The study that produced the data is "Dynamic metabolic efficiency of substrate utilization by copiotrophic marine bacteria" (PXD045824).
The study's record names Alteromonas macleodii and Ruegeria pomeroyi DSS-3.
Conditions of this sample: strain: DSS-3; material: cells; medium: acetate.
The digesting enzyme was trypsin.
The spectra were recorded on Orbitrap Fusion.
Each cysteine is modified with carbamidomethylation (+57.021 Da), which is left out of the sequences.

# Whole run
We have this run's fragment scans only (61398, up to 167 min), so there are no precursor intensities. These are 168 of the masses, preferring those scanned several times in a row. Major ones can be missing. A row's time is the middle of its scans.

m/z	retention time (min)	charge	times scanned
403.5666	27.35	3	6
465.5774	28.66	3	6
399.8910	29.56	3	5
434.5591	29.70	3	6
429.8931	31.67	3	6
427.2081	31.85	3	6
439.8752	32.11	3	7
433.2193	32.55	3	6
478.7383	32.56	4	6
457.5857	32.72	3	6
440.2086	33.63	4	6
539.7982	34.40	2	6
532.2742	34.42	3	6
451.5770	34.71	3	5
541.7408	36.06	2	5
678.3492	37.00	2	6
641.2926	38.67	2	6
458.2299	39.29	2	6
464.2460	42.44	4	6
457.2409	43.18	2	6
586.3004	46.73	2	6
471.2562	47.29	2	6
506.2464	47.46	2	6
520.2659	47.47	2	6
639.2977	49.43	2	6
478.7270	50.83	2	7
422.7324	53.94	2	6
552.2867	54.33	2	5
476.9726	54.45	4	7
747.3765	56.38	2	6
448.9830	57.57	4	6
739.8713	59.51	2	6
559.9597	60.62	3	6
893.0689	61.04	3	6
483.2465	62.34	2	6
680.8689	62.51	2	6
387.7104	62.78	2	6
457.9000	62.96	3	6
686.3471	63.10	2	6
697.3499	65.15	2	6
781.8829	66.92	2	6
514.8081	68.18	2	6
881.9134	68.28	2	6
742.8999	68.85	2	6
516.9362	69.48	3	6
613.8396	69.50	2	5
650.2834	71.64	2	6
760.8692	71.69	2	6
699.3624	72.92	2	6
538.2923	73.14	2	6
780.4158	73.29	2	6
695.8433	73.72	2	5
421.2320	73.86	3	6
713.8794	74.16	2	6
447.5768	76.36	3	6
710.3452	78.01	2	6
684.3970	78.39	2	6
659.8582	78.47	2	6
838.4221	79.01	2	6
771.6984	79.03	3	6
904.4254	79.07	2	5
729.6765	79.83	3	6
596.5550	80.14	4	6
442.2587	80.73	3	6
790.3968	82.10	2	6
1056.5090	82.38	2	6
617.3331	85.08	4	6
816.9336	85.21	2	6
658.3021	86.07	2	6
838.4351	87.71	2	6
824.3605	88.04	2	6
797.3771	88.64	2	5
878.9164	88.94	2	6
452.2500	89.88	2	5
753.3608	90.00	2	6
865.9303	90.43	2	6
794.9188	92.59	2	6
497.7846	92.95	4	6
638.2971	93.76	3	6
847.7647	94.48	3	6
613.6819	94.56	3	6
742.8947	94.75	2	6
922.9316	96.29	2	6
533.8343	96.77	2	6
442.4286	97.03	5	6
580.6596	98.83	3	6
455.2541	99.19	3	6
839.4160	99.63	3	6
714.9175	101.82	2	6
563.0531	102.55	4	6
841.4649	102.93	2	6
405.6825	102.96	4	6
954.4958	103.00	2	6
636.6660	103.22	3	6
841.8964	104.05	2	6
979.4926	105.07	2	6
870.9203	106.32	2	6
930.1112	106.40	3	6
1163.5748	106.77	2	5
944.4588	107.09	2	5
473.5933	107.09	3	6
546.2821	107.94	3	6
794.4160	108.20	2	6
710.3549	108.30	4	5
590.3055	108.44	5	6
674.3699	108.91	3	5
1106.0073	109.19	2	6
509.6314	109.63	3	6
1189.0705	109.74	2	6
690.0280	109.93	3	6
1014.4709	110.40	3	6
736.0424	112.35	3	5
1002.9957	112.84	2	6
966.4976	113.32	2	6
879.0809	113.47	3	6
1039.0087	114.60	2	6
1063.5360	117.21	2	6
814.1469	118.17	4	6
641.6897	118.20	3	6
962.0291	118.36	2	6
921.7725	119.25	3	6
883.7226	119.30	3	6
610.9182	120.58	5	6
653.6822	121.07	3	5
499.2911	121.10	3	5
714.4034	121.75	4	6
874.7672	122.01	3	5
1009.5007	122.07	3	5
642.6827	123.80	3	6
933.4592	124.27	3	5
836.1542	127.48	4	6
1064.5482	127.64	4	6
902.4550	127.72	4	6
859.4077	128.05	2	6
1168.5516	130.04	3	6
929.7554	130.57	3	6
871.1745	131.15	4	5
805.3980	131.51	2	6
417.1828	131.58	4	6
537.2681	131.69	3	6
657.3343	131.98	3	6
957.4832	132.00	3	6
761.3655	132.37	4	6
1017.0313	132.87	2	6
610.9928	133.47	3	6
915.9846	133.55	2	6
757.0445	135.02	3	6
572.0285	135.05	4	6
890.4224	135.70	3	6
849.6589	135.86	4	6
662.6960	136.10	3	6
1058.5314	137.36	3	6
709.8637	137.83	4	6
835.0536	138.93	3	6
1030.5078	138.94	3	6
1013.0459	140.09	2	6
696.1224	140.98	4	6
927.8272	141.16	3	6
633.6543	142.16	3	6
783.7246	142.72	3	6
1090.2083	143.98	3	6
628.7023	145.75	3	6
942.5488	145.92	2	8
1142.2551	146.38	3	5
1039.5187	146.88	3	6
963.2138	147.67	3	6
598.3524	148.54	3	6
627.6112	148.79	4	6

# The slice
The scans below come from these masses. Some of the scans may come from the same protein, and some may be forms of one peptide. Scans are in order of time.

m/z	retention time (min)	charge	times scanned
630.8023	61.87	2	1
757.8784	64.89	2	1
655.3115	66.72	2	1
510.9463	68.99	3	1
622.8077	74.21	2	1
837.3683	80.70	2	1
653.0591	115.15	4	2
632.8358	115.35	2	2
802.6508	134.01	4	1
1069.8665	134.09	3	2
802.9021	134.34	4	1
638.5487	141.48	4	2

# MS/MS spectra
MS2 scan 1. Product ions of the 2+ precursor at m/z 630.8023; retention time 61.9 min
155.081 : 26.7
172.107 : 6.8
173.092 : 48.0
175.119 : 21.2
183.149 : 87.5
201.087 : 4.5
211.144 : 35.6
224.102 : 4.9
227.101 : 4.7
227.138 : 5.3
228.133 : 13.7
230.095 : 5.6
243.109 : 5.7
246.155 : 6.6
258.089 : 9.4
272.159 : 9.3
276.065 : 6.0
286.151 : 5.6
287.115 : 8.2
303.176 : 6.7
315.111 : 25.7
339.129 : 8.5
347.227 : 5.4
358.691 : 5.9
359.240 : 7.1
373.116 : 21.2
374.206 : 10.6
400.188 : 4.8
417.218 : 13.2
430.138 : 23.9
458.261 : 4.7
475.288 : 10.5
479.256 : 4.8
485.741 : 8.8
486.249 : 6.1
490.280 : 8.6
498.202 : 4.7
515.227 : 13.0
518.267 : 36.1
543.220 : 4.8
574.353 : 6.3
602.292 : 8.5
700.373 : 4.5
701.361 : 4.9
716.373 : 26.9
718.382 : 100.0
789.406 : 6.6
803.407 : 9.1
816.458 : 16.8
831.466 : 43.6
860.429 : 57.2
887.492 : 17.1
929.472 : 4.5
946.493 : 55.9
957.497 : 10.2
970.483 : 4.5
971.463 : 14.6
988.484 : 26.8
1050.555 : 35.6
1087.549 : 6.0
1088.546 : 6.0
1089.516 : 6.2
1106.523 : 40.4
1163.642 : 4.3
Shortlist:
- GPCDLSLTNQR, secure, 99%
Protein: UDP-N-acetylmuramoyl-L-alanyl-D-glutamate--2,6-diaminopimelate ligase (murE, Q5LU76)
Assignments: y6 at 718.382 | y8 at 946.493 | y7 at 831.466 | y9 at 1106.523 | y4 at 518.267 | b2 at 155.081 | b3 at 315.111 | b4 at 430.138 | y1 at 175.119 | int PCD at 373.116 | y3 at 417.218 | a5 at 515.227 | int PC at 258.089 | y10++ at 602.292 | a3 at 287.115 | y2 at 303.176 | int CD at 276.065 | int NQ at 243.109 | y2-NH3 at 286.151 | int PC-CO at 230.095 | y6-NH3 at 701.361 | b5 at 543.220 | y6-H2O at 700.373 | y8-NH3 at 929.472

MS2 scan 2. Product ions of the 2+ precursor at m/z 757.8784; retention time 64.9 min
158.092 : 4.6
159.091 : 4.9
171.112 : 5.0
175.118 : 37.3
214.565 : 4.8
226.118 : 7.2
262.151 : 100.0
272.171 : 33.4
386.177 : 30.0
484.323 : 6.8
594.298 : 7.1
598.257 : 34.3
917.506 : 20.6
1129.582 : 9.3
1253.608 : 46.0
Shortlist:
- GGRDPDISGLAVDSR, probable, 90%
Protein: UDP-N-acetylmuramoyl-L-alanyl-D-glutamate--2,6-diaminopimelate ligase (murE, Q5LU76)
Assignments: y2 at 262.151 | b13 at 1253.608 | y1 at 175.118 | b6 at 598.257 | b4 at 386.177 | y9 at 917.506 | y11 at 1129.582 | int GL at 171.112 | y1-NH3 at 158.092

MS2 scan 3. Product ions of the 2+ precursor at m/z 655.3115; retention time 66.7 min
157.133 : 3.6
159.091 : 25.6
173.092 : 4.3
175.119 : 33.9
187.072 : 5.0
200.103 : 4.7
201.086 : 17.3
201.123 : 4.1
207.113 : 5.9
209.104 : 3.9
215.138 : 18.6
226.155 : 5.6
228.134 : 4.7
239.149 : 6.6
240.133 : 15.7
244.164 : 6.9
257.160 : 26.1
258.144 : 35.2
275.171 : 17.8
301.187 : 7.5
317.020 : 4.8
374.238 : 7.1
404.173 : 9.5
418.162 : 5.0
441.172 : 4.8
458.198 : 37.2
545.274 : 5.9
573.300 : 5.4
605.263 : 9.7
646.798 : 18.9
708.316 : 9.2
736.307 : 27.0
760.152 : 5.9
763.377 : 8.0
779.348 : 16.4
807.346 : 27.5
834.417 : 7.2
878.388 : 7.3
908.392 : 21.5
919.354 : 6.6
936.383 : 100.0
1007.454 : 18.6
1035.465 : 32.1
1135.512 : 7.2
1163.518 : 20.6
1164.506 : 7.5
Shortlist:
- RGEDFMAEVQK, secure, 99%
Protein: UDP-N-acetylmuramoylalanine--D-glutamate ligase (murD, Q5LU71)
Assignments: b8 at 936.383 | b4 at 458.198 | y2-NH3 at 258.144 | b9 at 1035.465 | b7 at 807.346 | b6 at 736.307 | y2-H2O at 257.160 | a8 at 908.392 | b10 at 1163.518 | prec-NH3++ at 646.798 | a9 at 1007.454 | y2 at 275.171 | int AE at 201.086 | a7 at 779.348 | b5 at 605.263 | b7++ at 404.173 | a6 at 708.316 | y10-H2O at 1135.512 | y7-H2O at 834.417 | y3 at 374.238 | b8-NH3 at 919.354 | int GE at 187.072 | b4-NH3 at 441.172 | int VQ at 228.134 | int AE-CO at 173.092

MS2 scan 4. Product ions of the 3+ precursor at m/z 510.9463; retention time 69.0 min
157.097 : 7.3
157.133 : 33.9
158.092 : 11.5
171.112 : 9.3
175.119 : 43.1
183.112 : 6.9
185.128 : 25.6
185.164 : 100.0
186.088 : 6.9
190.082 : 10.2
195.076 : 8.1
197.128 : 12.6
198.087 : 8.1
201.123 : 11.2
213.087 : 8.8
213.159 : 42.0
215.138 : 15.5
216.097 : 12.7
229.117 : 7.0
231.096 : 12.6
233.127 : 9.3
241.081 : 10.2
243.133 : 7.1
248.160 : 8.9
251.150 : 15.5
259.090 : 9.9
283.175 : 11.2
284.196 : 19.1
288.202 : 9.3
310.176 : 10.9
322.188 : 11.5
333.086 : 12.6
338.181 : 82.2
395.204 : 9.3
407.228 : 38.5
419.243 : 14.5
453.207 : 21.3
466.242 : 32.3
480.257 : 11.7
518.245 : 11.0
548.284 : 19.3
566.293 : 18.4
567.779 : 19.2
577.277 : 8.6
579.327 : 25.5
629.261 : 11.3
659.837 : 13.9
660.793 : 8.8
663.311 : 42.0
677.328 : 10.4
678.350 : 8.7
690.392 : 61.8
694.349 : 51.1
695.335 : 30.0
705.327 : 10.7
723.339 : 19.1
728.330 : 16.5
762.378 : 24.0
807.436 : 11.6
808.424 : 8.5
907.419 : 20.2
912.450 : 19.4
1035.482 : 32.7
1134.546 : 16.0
Shortlist:
- LVAIVGAGGDRDPYK, secure, 99%
Protein: UDP-N-acetylmuramoyl-L-alanyl-D-glutamate--2,6-diaminopimelate ligase (murE, Q5LU76)
Assignments: a2 at 185.164 | b2 at 213.159 | y3 at 407.228 | y10 at 1035.482 | y8 at 907.419 | y11++ at 567.779 | b3 at 284.196 | y11 at 1134.546 | y13++ at 659.837 | y10++ at 518.245 | y2 at 310.176 | y5 at 678.350 | int GAG at 186.088

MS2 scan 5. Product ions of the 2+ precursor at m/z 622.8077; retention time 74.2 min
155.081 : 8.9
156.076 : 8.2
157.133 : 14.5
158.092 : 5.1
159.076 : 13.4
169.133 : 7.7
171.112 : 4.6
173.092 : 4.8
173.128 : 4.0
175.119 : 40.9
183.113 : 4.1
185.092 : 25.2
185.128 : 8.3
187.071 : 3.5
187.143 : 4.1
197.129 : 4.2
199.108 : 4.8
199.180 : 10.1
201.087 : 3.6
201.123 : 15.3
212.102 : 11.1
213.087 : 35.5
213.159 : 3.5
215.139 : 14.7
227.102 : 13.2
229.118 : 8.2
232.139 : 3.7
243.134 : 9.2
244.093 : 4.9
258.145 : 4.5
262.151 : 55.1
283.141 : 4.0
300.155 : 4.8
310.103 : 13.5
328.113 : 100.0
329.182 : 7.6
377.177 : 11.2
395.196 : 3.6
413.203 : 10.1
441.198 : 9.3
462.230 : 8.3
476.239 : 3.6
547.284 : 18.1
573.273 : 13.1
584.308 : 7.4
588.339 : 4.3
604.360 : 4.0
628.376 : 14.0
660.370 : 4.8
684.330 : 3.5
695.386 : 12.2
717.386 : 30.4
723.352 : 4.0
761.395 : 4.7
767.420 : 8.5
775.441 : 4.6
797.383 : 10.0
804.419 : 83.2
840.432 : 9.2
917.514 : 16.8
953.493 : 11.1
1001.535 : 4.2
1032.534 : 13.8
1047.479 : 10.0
Relative to scan 2, the neutral mass is about 270.14 Da lighter. Shared peaks include scan 2's y1, y2 and y9. Moved by the same mass: scan 2's b6 to 328.113 (b3 here).
Shortlist:
- DPDISGLAVDSR, secure, 99%
Protein: UDP-N-acetylmuramoyl-L-alanyl-D-glutamate--2,6-diaminopimelate ligase (murE, Q5LU76)
Assignments: b3 at 328.113 | y8 at 804.419 | y2 at 262.151 | y1 at 175.119 | b2 at 213.087 | y7 at 717.386 | a2 at 185.092 | y5 at 547.284 | y9 at 917.514 | int IS at 201.123 | int LA-CO at 157.133 | y10 at 1032.534 | b3-H2O at 310.103 | y3 at 377.177 | a4 at 413.203 | b4 at 441.198 | int LA at 185.128 | int DI at 229.118 | int SGLA at 329.182 | y1-NH3 at 158.092 | y6 at 660.370 | int GL at 171.112 | int ISG at 258.145 | int IS-H2O at 183.113 | int IS-CO at 173.128

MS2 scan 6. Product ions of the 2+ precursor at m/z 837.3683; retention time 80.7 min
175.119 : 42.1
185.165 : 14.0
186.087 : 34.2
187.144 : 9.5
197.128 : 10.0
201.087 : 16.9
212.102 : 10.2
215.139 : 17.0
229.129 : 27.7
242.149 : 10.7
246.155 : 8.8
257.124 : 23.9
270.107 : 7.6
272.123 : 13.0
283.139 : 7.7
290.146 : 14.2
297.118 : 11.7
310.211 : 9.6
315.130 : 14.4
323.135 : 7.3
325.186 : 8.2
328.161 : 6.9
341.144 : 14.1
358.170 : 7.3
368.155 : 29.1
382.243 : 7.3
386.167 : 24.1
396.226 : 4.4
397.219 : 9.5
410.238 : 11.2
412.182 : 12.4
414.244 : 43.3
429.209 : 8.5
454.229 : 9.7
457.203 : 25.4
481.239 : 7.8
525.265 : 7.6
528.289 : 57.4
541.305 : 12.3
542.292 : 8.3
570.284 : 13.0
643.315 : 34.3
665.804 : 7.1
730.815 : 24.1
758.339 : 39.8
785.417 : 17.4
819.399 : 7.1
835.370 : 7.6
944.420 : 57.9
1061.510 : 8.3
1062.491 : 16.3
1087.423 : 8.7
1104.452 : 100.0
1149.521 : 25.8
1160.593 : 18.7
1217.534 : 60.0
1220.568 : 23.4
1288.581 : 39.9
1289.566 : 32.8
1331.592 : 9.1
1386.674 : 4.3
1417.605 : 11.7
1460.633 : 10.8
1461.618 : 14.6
Shortlist:
- AGGAEALCWDDNPAAR, secure, 99%
Protein: UDP-N-acetylmuramoylalanine--D-glutamate ligase (murD, Q5LU71)
Assignments: y9 at 1104.452 | y10 at 1217.534 | y8 at 944.420 | y5 at 528.289 | y4 at 414.244 | y1 at 175.119 | y11 at 1288.581 | y7 at 758.339 | y6 at 643.315 | b3 at 186.087 | b5-H2O at 368.155 | y2-NH3 at 229.129 | b6 at 457.203 | b5 at 386.167 | b4 at 257.124 | int AE at 201.087 | int GGAE at 315.130 | b7 at 570.284 | int AEA at 272.123 | y12 at 1417.605 | int NP at 212.102 | y4-NH3 at 397.219 | y2 at 246.155 | y9-NH3 at 1087.423 | a6 at 429.209 | a7 at 542.292 | int NPA at 283.139 | a5 at 358.170

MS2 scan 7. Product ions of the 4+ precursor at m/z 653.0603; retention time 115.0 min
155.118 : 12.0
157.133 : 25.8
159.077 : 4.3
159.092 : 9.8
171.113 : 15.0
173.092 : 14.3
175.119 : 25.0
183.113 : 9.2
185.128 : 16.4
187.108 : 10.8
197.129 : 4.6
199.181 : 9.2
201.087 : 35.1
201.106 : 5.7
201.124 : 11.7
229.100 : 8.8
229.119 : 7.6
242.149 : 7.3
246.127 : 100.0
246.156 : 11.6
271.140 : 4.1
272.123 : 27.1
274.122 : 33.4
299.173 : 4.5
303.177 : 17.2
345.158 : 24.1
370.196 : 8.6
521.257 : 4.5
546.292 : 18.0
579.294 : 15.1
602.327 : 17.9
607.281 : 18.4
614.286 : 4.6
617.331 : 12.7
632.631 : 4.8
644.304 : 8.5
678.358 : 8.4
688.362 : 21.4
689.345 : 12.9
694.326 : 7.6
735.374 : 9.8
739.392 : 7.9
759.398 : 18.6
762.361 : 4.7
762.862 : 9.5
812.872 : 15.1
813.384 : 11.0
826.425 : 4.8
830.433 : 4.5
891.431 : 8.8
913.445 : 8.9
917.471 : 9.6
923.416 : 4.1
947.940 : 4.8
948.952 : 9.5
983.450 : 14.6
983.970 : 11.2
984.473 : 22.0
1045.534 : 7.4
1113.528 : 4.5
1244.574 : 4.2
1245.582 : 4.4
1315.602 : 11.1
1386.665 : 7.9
Shortlist:
- CLAEAVANGVTHAAMEASSHGLEQR, secure, 99%
Protein: UDP-N-acetylmuramoyl-L-alanyl-D-glutamate--2,6-diaminopimelate ligase (murE, Q5LU76)
Assignments: a2 at 246.127 | int AE at 201.087 | b2 at 274.122 | int AEA at 272.123 | int LA-CO at 157.133 | y1 at 175.119 | b3 at 345.158 | y9 at 984.473 | y5 at 602.327 | y2 at 303.177 | int LA at 185.128 | y15++ at 812.872 | int AV at 171.113 | y19++ at 983.450 | int AE-CO at 173.092 | int VT at 201.124 | y12 at 1315.602 | b16++ at 813.384 | int VT-H2O at 183.113 | y8 at 913.445 | y6++ at 370.196 | b6 at 644.304 | y6 at 739.392 | y13 at 1386.665 | int AVA at 242.149 | y18++ at 947.940 | y7 at 826.425 | y14++ at 762.361 | y11-NH3++ at 614.286 | y10 at 1113.528 | y11 isotope at 1245.582 | int AS at 159.077 | y11 at 1244.574 | int NGV at 271.140

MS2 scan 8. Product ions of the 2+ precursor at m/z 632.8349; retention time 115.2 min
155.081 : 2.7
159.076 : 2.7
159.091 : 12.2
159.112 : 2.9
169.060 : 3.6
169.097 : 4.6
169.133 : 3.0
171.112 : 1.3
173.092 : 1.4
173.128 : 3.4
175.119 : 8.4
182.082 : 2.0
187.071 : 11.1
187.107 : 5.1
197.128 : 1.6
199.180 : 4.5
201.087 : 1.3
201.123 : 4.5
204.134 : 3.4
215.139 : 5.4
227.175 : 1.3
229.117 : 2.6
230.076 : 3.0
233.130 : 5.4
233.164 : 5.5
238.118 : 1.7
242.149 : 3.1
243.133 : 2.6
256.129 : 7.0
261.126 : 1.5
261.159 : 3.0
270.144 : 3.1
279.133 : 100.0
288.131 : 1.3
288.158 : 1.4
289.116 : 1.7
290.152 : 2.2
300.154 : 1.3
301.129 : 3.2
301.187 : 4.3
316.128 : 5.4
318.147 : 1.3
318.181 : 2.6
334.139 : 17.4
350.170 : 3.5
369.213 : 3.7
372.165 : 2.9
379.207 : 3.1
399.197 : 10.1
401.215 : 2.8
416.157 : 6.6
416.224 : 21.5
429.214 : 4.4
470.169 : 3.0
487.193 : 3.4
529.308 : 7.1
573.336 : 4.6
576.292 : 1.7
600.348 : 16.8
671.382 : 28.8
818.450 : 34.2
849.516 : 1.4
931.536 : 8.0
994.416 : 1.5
Shortlist:
- EGFLFAALPGSR, secure, 99%
Protein: UDP-N-acetylmuramoyl-L-alanyl-D-glutamate--2,6-diaminopimelate ligase (murE, Q5LU76)
Assignments: y8 at 818.450 | y7 at 671.382 | y4 at 416.224 | b3 at 334.139 | y6 at 600.348 | b2 at 187.071 | y4-NH3 at 399.197 | y1 at 175.119 | y9 at 931.536 | y5 at 529.308 | int FL-CO at 233.164 | b3-H2O at 316.128 | b4-H2O at 429.214 | b2-H2O at 169.060 | int FL at 261.159 | y8-NH3++ at 401.215 | a2 at 159.076 | int PG at 155.081 | int GFL at 318.181 | int FAA at 290.152

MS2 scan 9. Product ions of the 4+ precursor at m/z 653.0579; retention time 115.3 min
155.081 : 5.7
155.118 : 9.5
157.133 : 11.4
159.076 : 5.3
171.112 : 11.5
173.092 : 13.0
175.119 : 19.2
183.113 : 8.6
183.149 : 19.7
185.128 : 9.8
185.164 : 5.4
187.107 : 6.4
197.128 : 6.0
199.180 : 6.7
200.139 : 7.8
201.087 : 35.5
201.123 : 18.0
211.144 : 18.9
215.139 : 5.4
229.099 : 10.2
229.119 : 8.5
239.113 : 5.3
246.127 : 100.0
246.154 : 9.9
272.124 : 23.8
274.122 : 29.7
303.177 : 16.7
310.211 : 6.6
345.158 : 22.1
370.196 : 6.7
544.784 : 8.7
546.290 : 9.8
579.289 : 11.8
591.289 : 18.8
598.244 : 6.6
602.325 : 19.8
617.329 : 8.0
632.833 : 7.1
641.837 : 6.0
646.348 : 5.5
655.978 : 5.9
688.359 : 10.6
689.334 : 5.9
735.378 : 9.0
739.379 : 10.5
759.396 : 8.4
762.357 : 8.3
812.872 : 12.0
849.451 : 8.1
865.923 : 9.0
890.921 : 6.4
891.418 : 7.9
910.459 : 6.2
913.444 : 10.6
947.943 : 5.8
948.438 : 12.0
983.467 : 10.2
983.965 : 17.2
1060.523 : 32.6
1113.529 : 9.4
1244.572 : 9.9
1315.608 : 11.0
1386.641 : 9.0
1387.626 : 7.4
The same precursor as scan 7 and at about the same time. Recurring here: that scan's y10, y11, y12, y13, y14++, y15++, y18++ and y19++.
Shortlist:
- CLAEAVANGVTHAAMEASSHGLEQR, secure, 99%
Protein: UDP-N-acetylmuramoyl-L-alanyl-D-glutamate--2,6-diaminopimelate ligase (murE, Q5LU76)
Assignments: a2 at 246.127 | b2 at 274.122 | int AEA at 272.124 | b3 at 345.158 | y5 at 602.325 | y1 at 175.119 | y19++ isotope at 983.965 | y2 at 303.177 | y18++ isotope at 948.438 | y15++ at 812.872 | y12 at 1315.608 | y8 at 913.444 | y6 at 739.379 | y19++ at 983.467 | y11 at 1244.572 | y10 at 1113.529 | y13 at 1386.641 | y14++ at 762.357 | y17++ isotope at 891.418 | y6++ at 370.196 | y17++ at 890.921 | y19+++ at 655.978 | y18++ at 947.943

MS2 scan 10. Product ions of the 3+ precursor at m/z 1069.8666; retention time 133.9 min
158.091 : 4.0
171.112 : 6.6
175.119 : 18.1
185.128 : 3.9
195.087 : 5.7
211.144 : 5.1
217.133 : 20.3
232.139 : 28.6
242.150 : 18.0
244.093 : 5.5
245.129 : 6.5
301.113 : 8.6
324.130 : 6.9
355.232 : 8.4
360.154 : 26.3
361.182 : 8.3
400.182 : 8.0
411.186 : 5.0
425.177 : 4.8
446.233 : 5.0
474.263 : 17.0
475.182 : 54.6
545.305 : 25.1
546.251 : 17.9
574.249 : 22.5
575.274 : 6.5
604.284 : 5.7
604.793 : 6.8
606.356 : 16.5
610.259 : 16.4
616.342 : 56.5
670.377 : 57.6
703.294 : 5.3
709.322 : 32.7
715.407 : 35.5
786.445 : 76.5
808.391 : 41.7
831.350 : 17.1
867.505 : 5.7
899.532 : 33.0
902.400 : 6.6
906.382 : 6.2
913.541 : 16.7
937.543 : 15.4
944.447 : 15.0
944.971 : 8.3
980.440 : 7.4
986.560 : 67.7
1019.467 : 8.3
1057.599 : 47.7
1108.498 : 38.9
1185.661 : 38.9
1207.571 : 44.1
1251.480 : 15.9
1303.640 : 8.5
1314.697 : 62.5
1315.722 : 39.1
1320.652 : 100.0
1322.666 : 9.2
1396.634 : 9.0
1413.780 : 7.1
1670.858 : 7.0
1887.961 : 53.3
Shortlist:
- GHETGQVVGDQVLPFDDVEQASIAVAALEGR, secure, 99%
Protein: UDP-N-acetylmuramoyl-L-alanyl-D-glutamate--2,6-diaminopimelate ligase (murE, Q5LU76)
Assignments: b13 at 1320.652 | y8 at 786.445 | y10 at 986.560 | y13 at 1314.697 | y6 at 616.342 | int PFDD at 475.182 | y18 at 1887.961 | y11 at 1057.599 | b12 at 1207.571 | b8 at 808.391 | b11 at 1108.498 | y12 at 1185.661 | y7 at 715.407 | y9 at 899.532 | b7 at 709.322 | y2 at 232.139 | int PFD at 360.154 | y5 at 545.305 | int PFDDV at 574.249 | int PF-CO at 217.133 | y1 at 175.119 | int AVA at 242.150 | y4 at 474.263 | b6 at 610.259 | int GDQ at 301.113 | b13-NH3 at 1303.640 | int IAVA at 355.232 | y3 at 361.182 | int VGDQ at 400.182 | b10 at 980.440 | y14 at 1413.780 | b3 at 324.130 | int AV at 171.112 | int PF at 245.129 | b12++ at 604.284 | b2 at 195.087 | int DQ at 244.093 | int PFDDVE at 703.294 | int LP at 211.144 | b4 at 425.177 | y1-NH3 at 158.091 | int IA at 185.128

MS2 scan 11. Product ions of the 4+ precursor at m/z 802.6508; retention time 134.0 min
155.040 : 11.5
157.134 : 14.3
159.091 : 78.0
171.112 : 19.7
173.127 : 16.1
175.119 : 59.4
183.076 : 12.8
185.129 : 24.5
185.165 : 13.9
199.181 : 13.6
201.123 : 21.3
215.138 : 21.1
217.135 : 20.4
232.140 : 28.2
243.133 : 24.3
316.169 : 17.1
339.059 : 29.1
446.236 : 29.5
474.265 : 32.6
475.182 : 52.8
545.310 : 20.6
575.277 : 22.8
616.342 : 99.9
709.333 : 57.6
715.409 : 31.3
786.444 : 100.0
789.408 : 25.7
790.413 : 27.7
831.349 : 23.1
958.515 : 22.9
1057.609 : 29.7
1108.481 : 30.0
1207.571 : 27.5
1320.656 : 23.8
The same neutral mass as scan 10, at another charge and at about the same time. Shared peaks include scan 10's y1, y2, y4, y5, y6, y7, y8 and y11.
Shortlist:
- GHETGQVVGDQVLPFDDVEQASIAVAALEGR, probable, 90%
Protein: UDP-N-acetylmuramoyl-L-alanyl-D-glutamate--2,6-diaminopimelate ligase (murE, Q5LU76)
Assignments: y8 at 786.444 | y6 at 616.342 | y1 at 175.119 | b7 at 709.333 | int PFDD at 475.182 | y4 at 474.265 | y7 at 715.409 | y11 at 1057.609 | y2 at 232.140 | b12 at 1207.571 | int IA at 185.129 | int LE at 243.133 | b13 at 1320.656 | int SI at 201.123 | int LE-CO at 215.138 | y5 at 545.310 | int AV at 171.112 | int SI-CO at 173.127 | int IA-CO at 157.134

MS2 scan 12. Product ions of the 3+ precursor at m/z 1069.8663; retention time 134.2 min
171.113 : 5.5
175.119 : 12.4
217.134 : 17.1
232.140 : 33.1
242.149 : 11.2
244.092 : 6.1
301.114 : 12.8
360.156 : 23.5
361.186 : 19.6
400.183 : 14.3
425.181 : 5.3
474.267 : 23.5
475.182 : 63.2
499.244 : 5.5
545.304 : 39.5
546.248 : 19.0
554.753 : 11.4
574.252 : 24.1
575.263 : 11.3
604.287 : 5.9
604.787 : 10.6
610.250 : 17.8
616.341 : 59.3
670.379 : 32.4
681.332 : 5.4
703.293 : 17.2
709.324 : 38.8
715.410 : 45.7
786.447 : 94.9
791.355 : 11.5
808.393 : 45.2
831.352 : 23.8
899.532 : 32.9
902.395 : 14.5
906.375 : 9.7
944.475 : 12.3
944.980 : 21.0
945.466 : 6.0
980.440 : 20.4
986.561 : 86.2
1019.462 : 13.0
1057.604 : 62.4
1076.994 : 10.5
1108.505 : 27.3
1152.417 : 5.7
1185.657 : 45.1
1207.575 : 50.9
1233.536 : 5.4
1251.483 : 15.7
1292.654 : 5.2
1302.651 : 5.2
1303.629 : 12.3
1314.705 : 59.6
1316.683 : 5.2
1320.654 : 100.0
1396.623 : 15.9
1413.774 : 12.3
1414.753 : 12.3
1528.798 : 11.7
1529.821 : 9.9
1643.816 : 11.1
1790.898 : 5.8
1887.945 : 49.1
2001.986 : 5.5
The same precursor as scan 10 and at about the same time. Shared peaks include that scan's y8, y9, y10, y11, y12, y13, y14 and y18.
Shortlist:
- GHETGQVVGDQVLPFDDVEQASIAVAALEGR, secure, 99%
Protein: UDP-N-acetylmuramoyl-L-alanyl-D-glutamate--2,6-diaminopimelate ligase (murE, Q5LU76)
Assignments: b13 at 1320.654 | y8 at 786.447 | y10 at 986.561 | int PFDD at 475.182 | y11 at 1057.604 | y13 at 1314.705 | y6 at 616.341 | b12 at 1207.575 | y18 at 1887.945 | y7 at 715.410 | b8 at 808.393 | y12 at 1185.657 | y5 at 545.304 | b7 at 709.324 | y2 at 232.140 | y9 at 899.532 | b11 at 1108.505 | int PFDDV at 574.252 | int PFD at 360.156 | y4 at 474.267 | y18++ isotope at 944.980 | b10 at 980.440 | y3 at 361.186 | b11-NH3++ at 546.248 | b6 at 610.250 | int PFDDVE at 703.293 | int VGDQ at 400.183 | int GDQ at 301.114 | y1 at 175.119 | y18++ at 944.475 | y14 at 1413.774 | b13-NH3 at 1303.629 | y15 at 1528.798 | b11++ at 554.753 | int AVA at 242.149 | y16 at 1643.816 | int DQ at 244.092 | b12++ at 604.287 | y17 at 1790.898 | int AV at 171.113 | a7 at 681.332 | b4 at 425.181 | b13-H2O at 1302.651 | a13 at 1292.654

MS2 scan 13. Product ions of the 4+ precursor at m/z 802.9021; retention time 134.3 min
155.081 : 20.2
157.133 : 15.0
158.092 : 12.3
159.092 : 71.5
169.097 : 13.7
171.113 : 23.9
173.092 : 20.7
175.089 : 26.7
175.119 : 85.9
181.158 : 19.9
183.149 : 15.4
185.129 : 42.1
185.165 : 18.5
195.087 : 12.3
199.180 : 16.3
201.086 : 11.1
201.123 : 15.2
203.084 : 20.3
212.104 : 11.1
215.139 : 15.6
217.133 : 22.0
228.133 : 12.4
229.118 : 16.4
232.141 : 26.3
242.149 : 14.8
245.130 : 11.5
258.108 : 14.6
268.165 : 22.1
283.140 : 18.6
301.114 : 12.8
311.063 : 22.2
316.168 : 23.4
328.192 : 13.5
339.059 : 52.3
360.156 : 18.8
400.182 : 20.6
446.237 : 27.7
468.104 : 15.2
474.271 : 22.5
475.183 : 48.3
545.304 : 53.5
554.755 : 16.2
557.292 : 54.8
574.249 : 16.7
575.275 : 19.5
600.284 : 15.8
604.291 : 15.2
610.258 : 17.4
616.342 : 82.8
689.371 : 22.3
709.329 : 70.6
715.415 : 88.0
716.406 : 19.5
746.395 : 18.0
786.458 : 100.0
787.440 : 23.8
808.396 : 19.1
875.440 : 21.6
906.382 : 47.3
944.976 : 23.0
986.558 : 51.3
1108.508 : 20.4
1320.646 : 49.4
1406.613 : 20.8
Shortlist:
- GHETGQVVGDQVLPFDDVEQASIAVAALEGR isolated at M+1, probable, 90%
- GHETGQVVGDQVLPFDDVEQ[Deamidated]ASIAVAALEGR, outside chance, 5%
Protein: UDP-N-acetylmuramoyl-L-alanyl-D-glutamate--2,6-diaminopimelate ligase (murE, Q5LU76)
Assignments for the first candidate: y8 at 786.458 | y7 at 715.415 | y1 at 175.119 | y6 at 616.342 | b7 at 709.329 | y5 at 545.304 | y10 at 986.558 | b13 at 1320.646 | int PFDD at 475.183 | int IA at 185.129 | y2 at 232.141 | int AV at 171.113 | y4 at 474.271 | int PF-CO at 217.133 | int VGDQ at 400.182 | b11 at 1108.508 | b8 at 808.396 | int PFD at 360.156 | b6 at 610.258 | int PFDDV at 574.249 | int VE at 229.118 | b11++ at 554.755 | int SI at 201.123 | b12++ at 604.291 | int IA-CO at 157.133 | int AVA at 242.149 | int EQ at 258.108 | int GDQ at 301.114 | int QV at 228.133 | b2 at 195.087 | y1-NH3 at 158.092 | int PF at 245.130

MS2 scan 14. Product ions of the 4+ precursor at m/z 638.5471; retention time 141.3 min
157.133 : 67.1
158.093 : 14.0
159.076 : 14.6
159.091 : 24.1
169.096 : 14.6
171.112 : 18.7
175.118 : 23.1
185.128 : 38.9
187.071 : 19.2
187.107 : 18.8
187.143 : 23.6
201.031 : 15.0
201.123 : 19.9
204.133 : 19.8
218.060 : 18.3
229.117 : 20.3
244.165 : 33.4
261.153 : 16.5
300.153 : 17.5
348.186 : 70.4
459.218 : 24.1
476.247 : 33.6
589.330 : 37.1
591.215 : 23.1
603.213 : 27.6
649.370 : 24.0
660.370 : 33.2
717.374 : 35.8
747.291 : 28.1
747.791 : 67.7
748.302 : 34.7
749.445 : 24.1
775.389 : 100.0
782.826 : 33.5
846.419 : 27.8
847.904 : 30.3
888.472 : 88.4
Shortlist: none found

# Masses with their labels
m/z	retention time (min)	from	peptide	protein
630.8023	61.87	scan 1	GPCDLSLTNQR	murE
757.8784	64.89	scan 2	GGRDPDISGLAVDSR	murE
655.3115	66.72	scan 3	RGEDFMAEVQK	murD
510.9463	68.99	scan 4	LVAIVGAGGDRDPYK	murE
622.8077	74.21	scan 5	DPDISGLAVDSR	murE
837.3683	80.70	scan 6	AGGAEALCWDDNPAAR	murD
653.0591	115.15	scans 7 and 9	CLAEAVANGVTHAAMEASSHGLEQR	murE
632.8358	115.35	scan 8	EGFLFAALPGSR	murE
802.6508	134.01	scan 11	GHETGQVVGDQVLPFDDVEQASIAVAALEGR	murE
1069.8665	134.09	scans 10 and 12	GHETGQVVGDQVLPFDDVEQASIAVAALEGR	murE
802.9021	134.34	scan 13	GHETGQVVGDQVLPFDDVEQASIAVAALEGR isolated at M+1	murE
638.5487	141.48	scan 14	unknown	-

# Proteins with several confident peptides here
- Scans 1, 2, 4, 5, 7, 8, 9, 10, 11, 12 and 13: 7 peptides of UDP-N-acetylmuramoyl-L-alanyl-D-glutamate--2,6-diaminopimelate ligase (murE, Q5LU76). These scans cover residues 17-31, 35-46, 166-190, 266-276, 377-391 and 461-491 of its 493 residues.
- Scans 3 and 6: 2 peptides of UDP-N-acetylmuramoylalanine--D-glutamate ligase (murD, Q5LU71). These scans cover residues 30-45 and 452-462 of its 466 residues.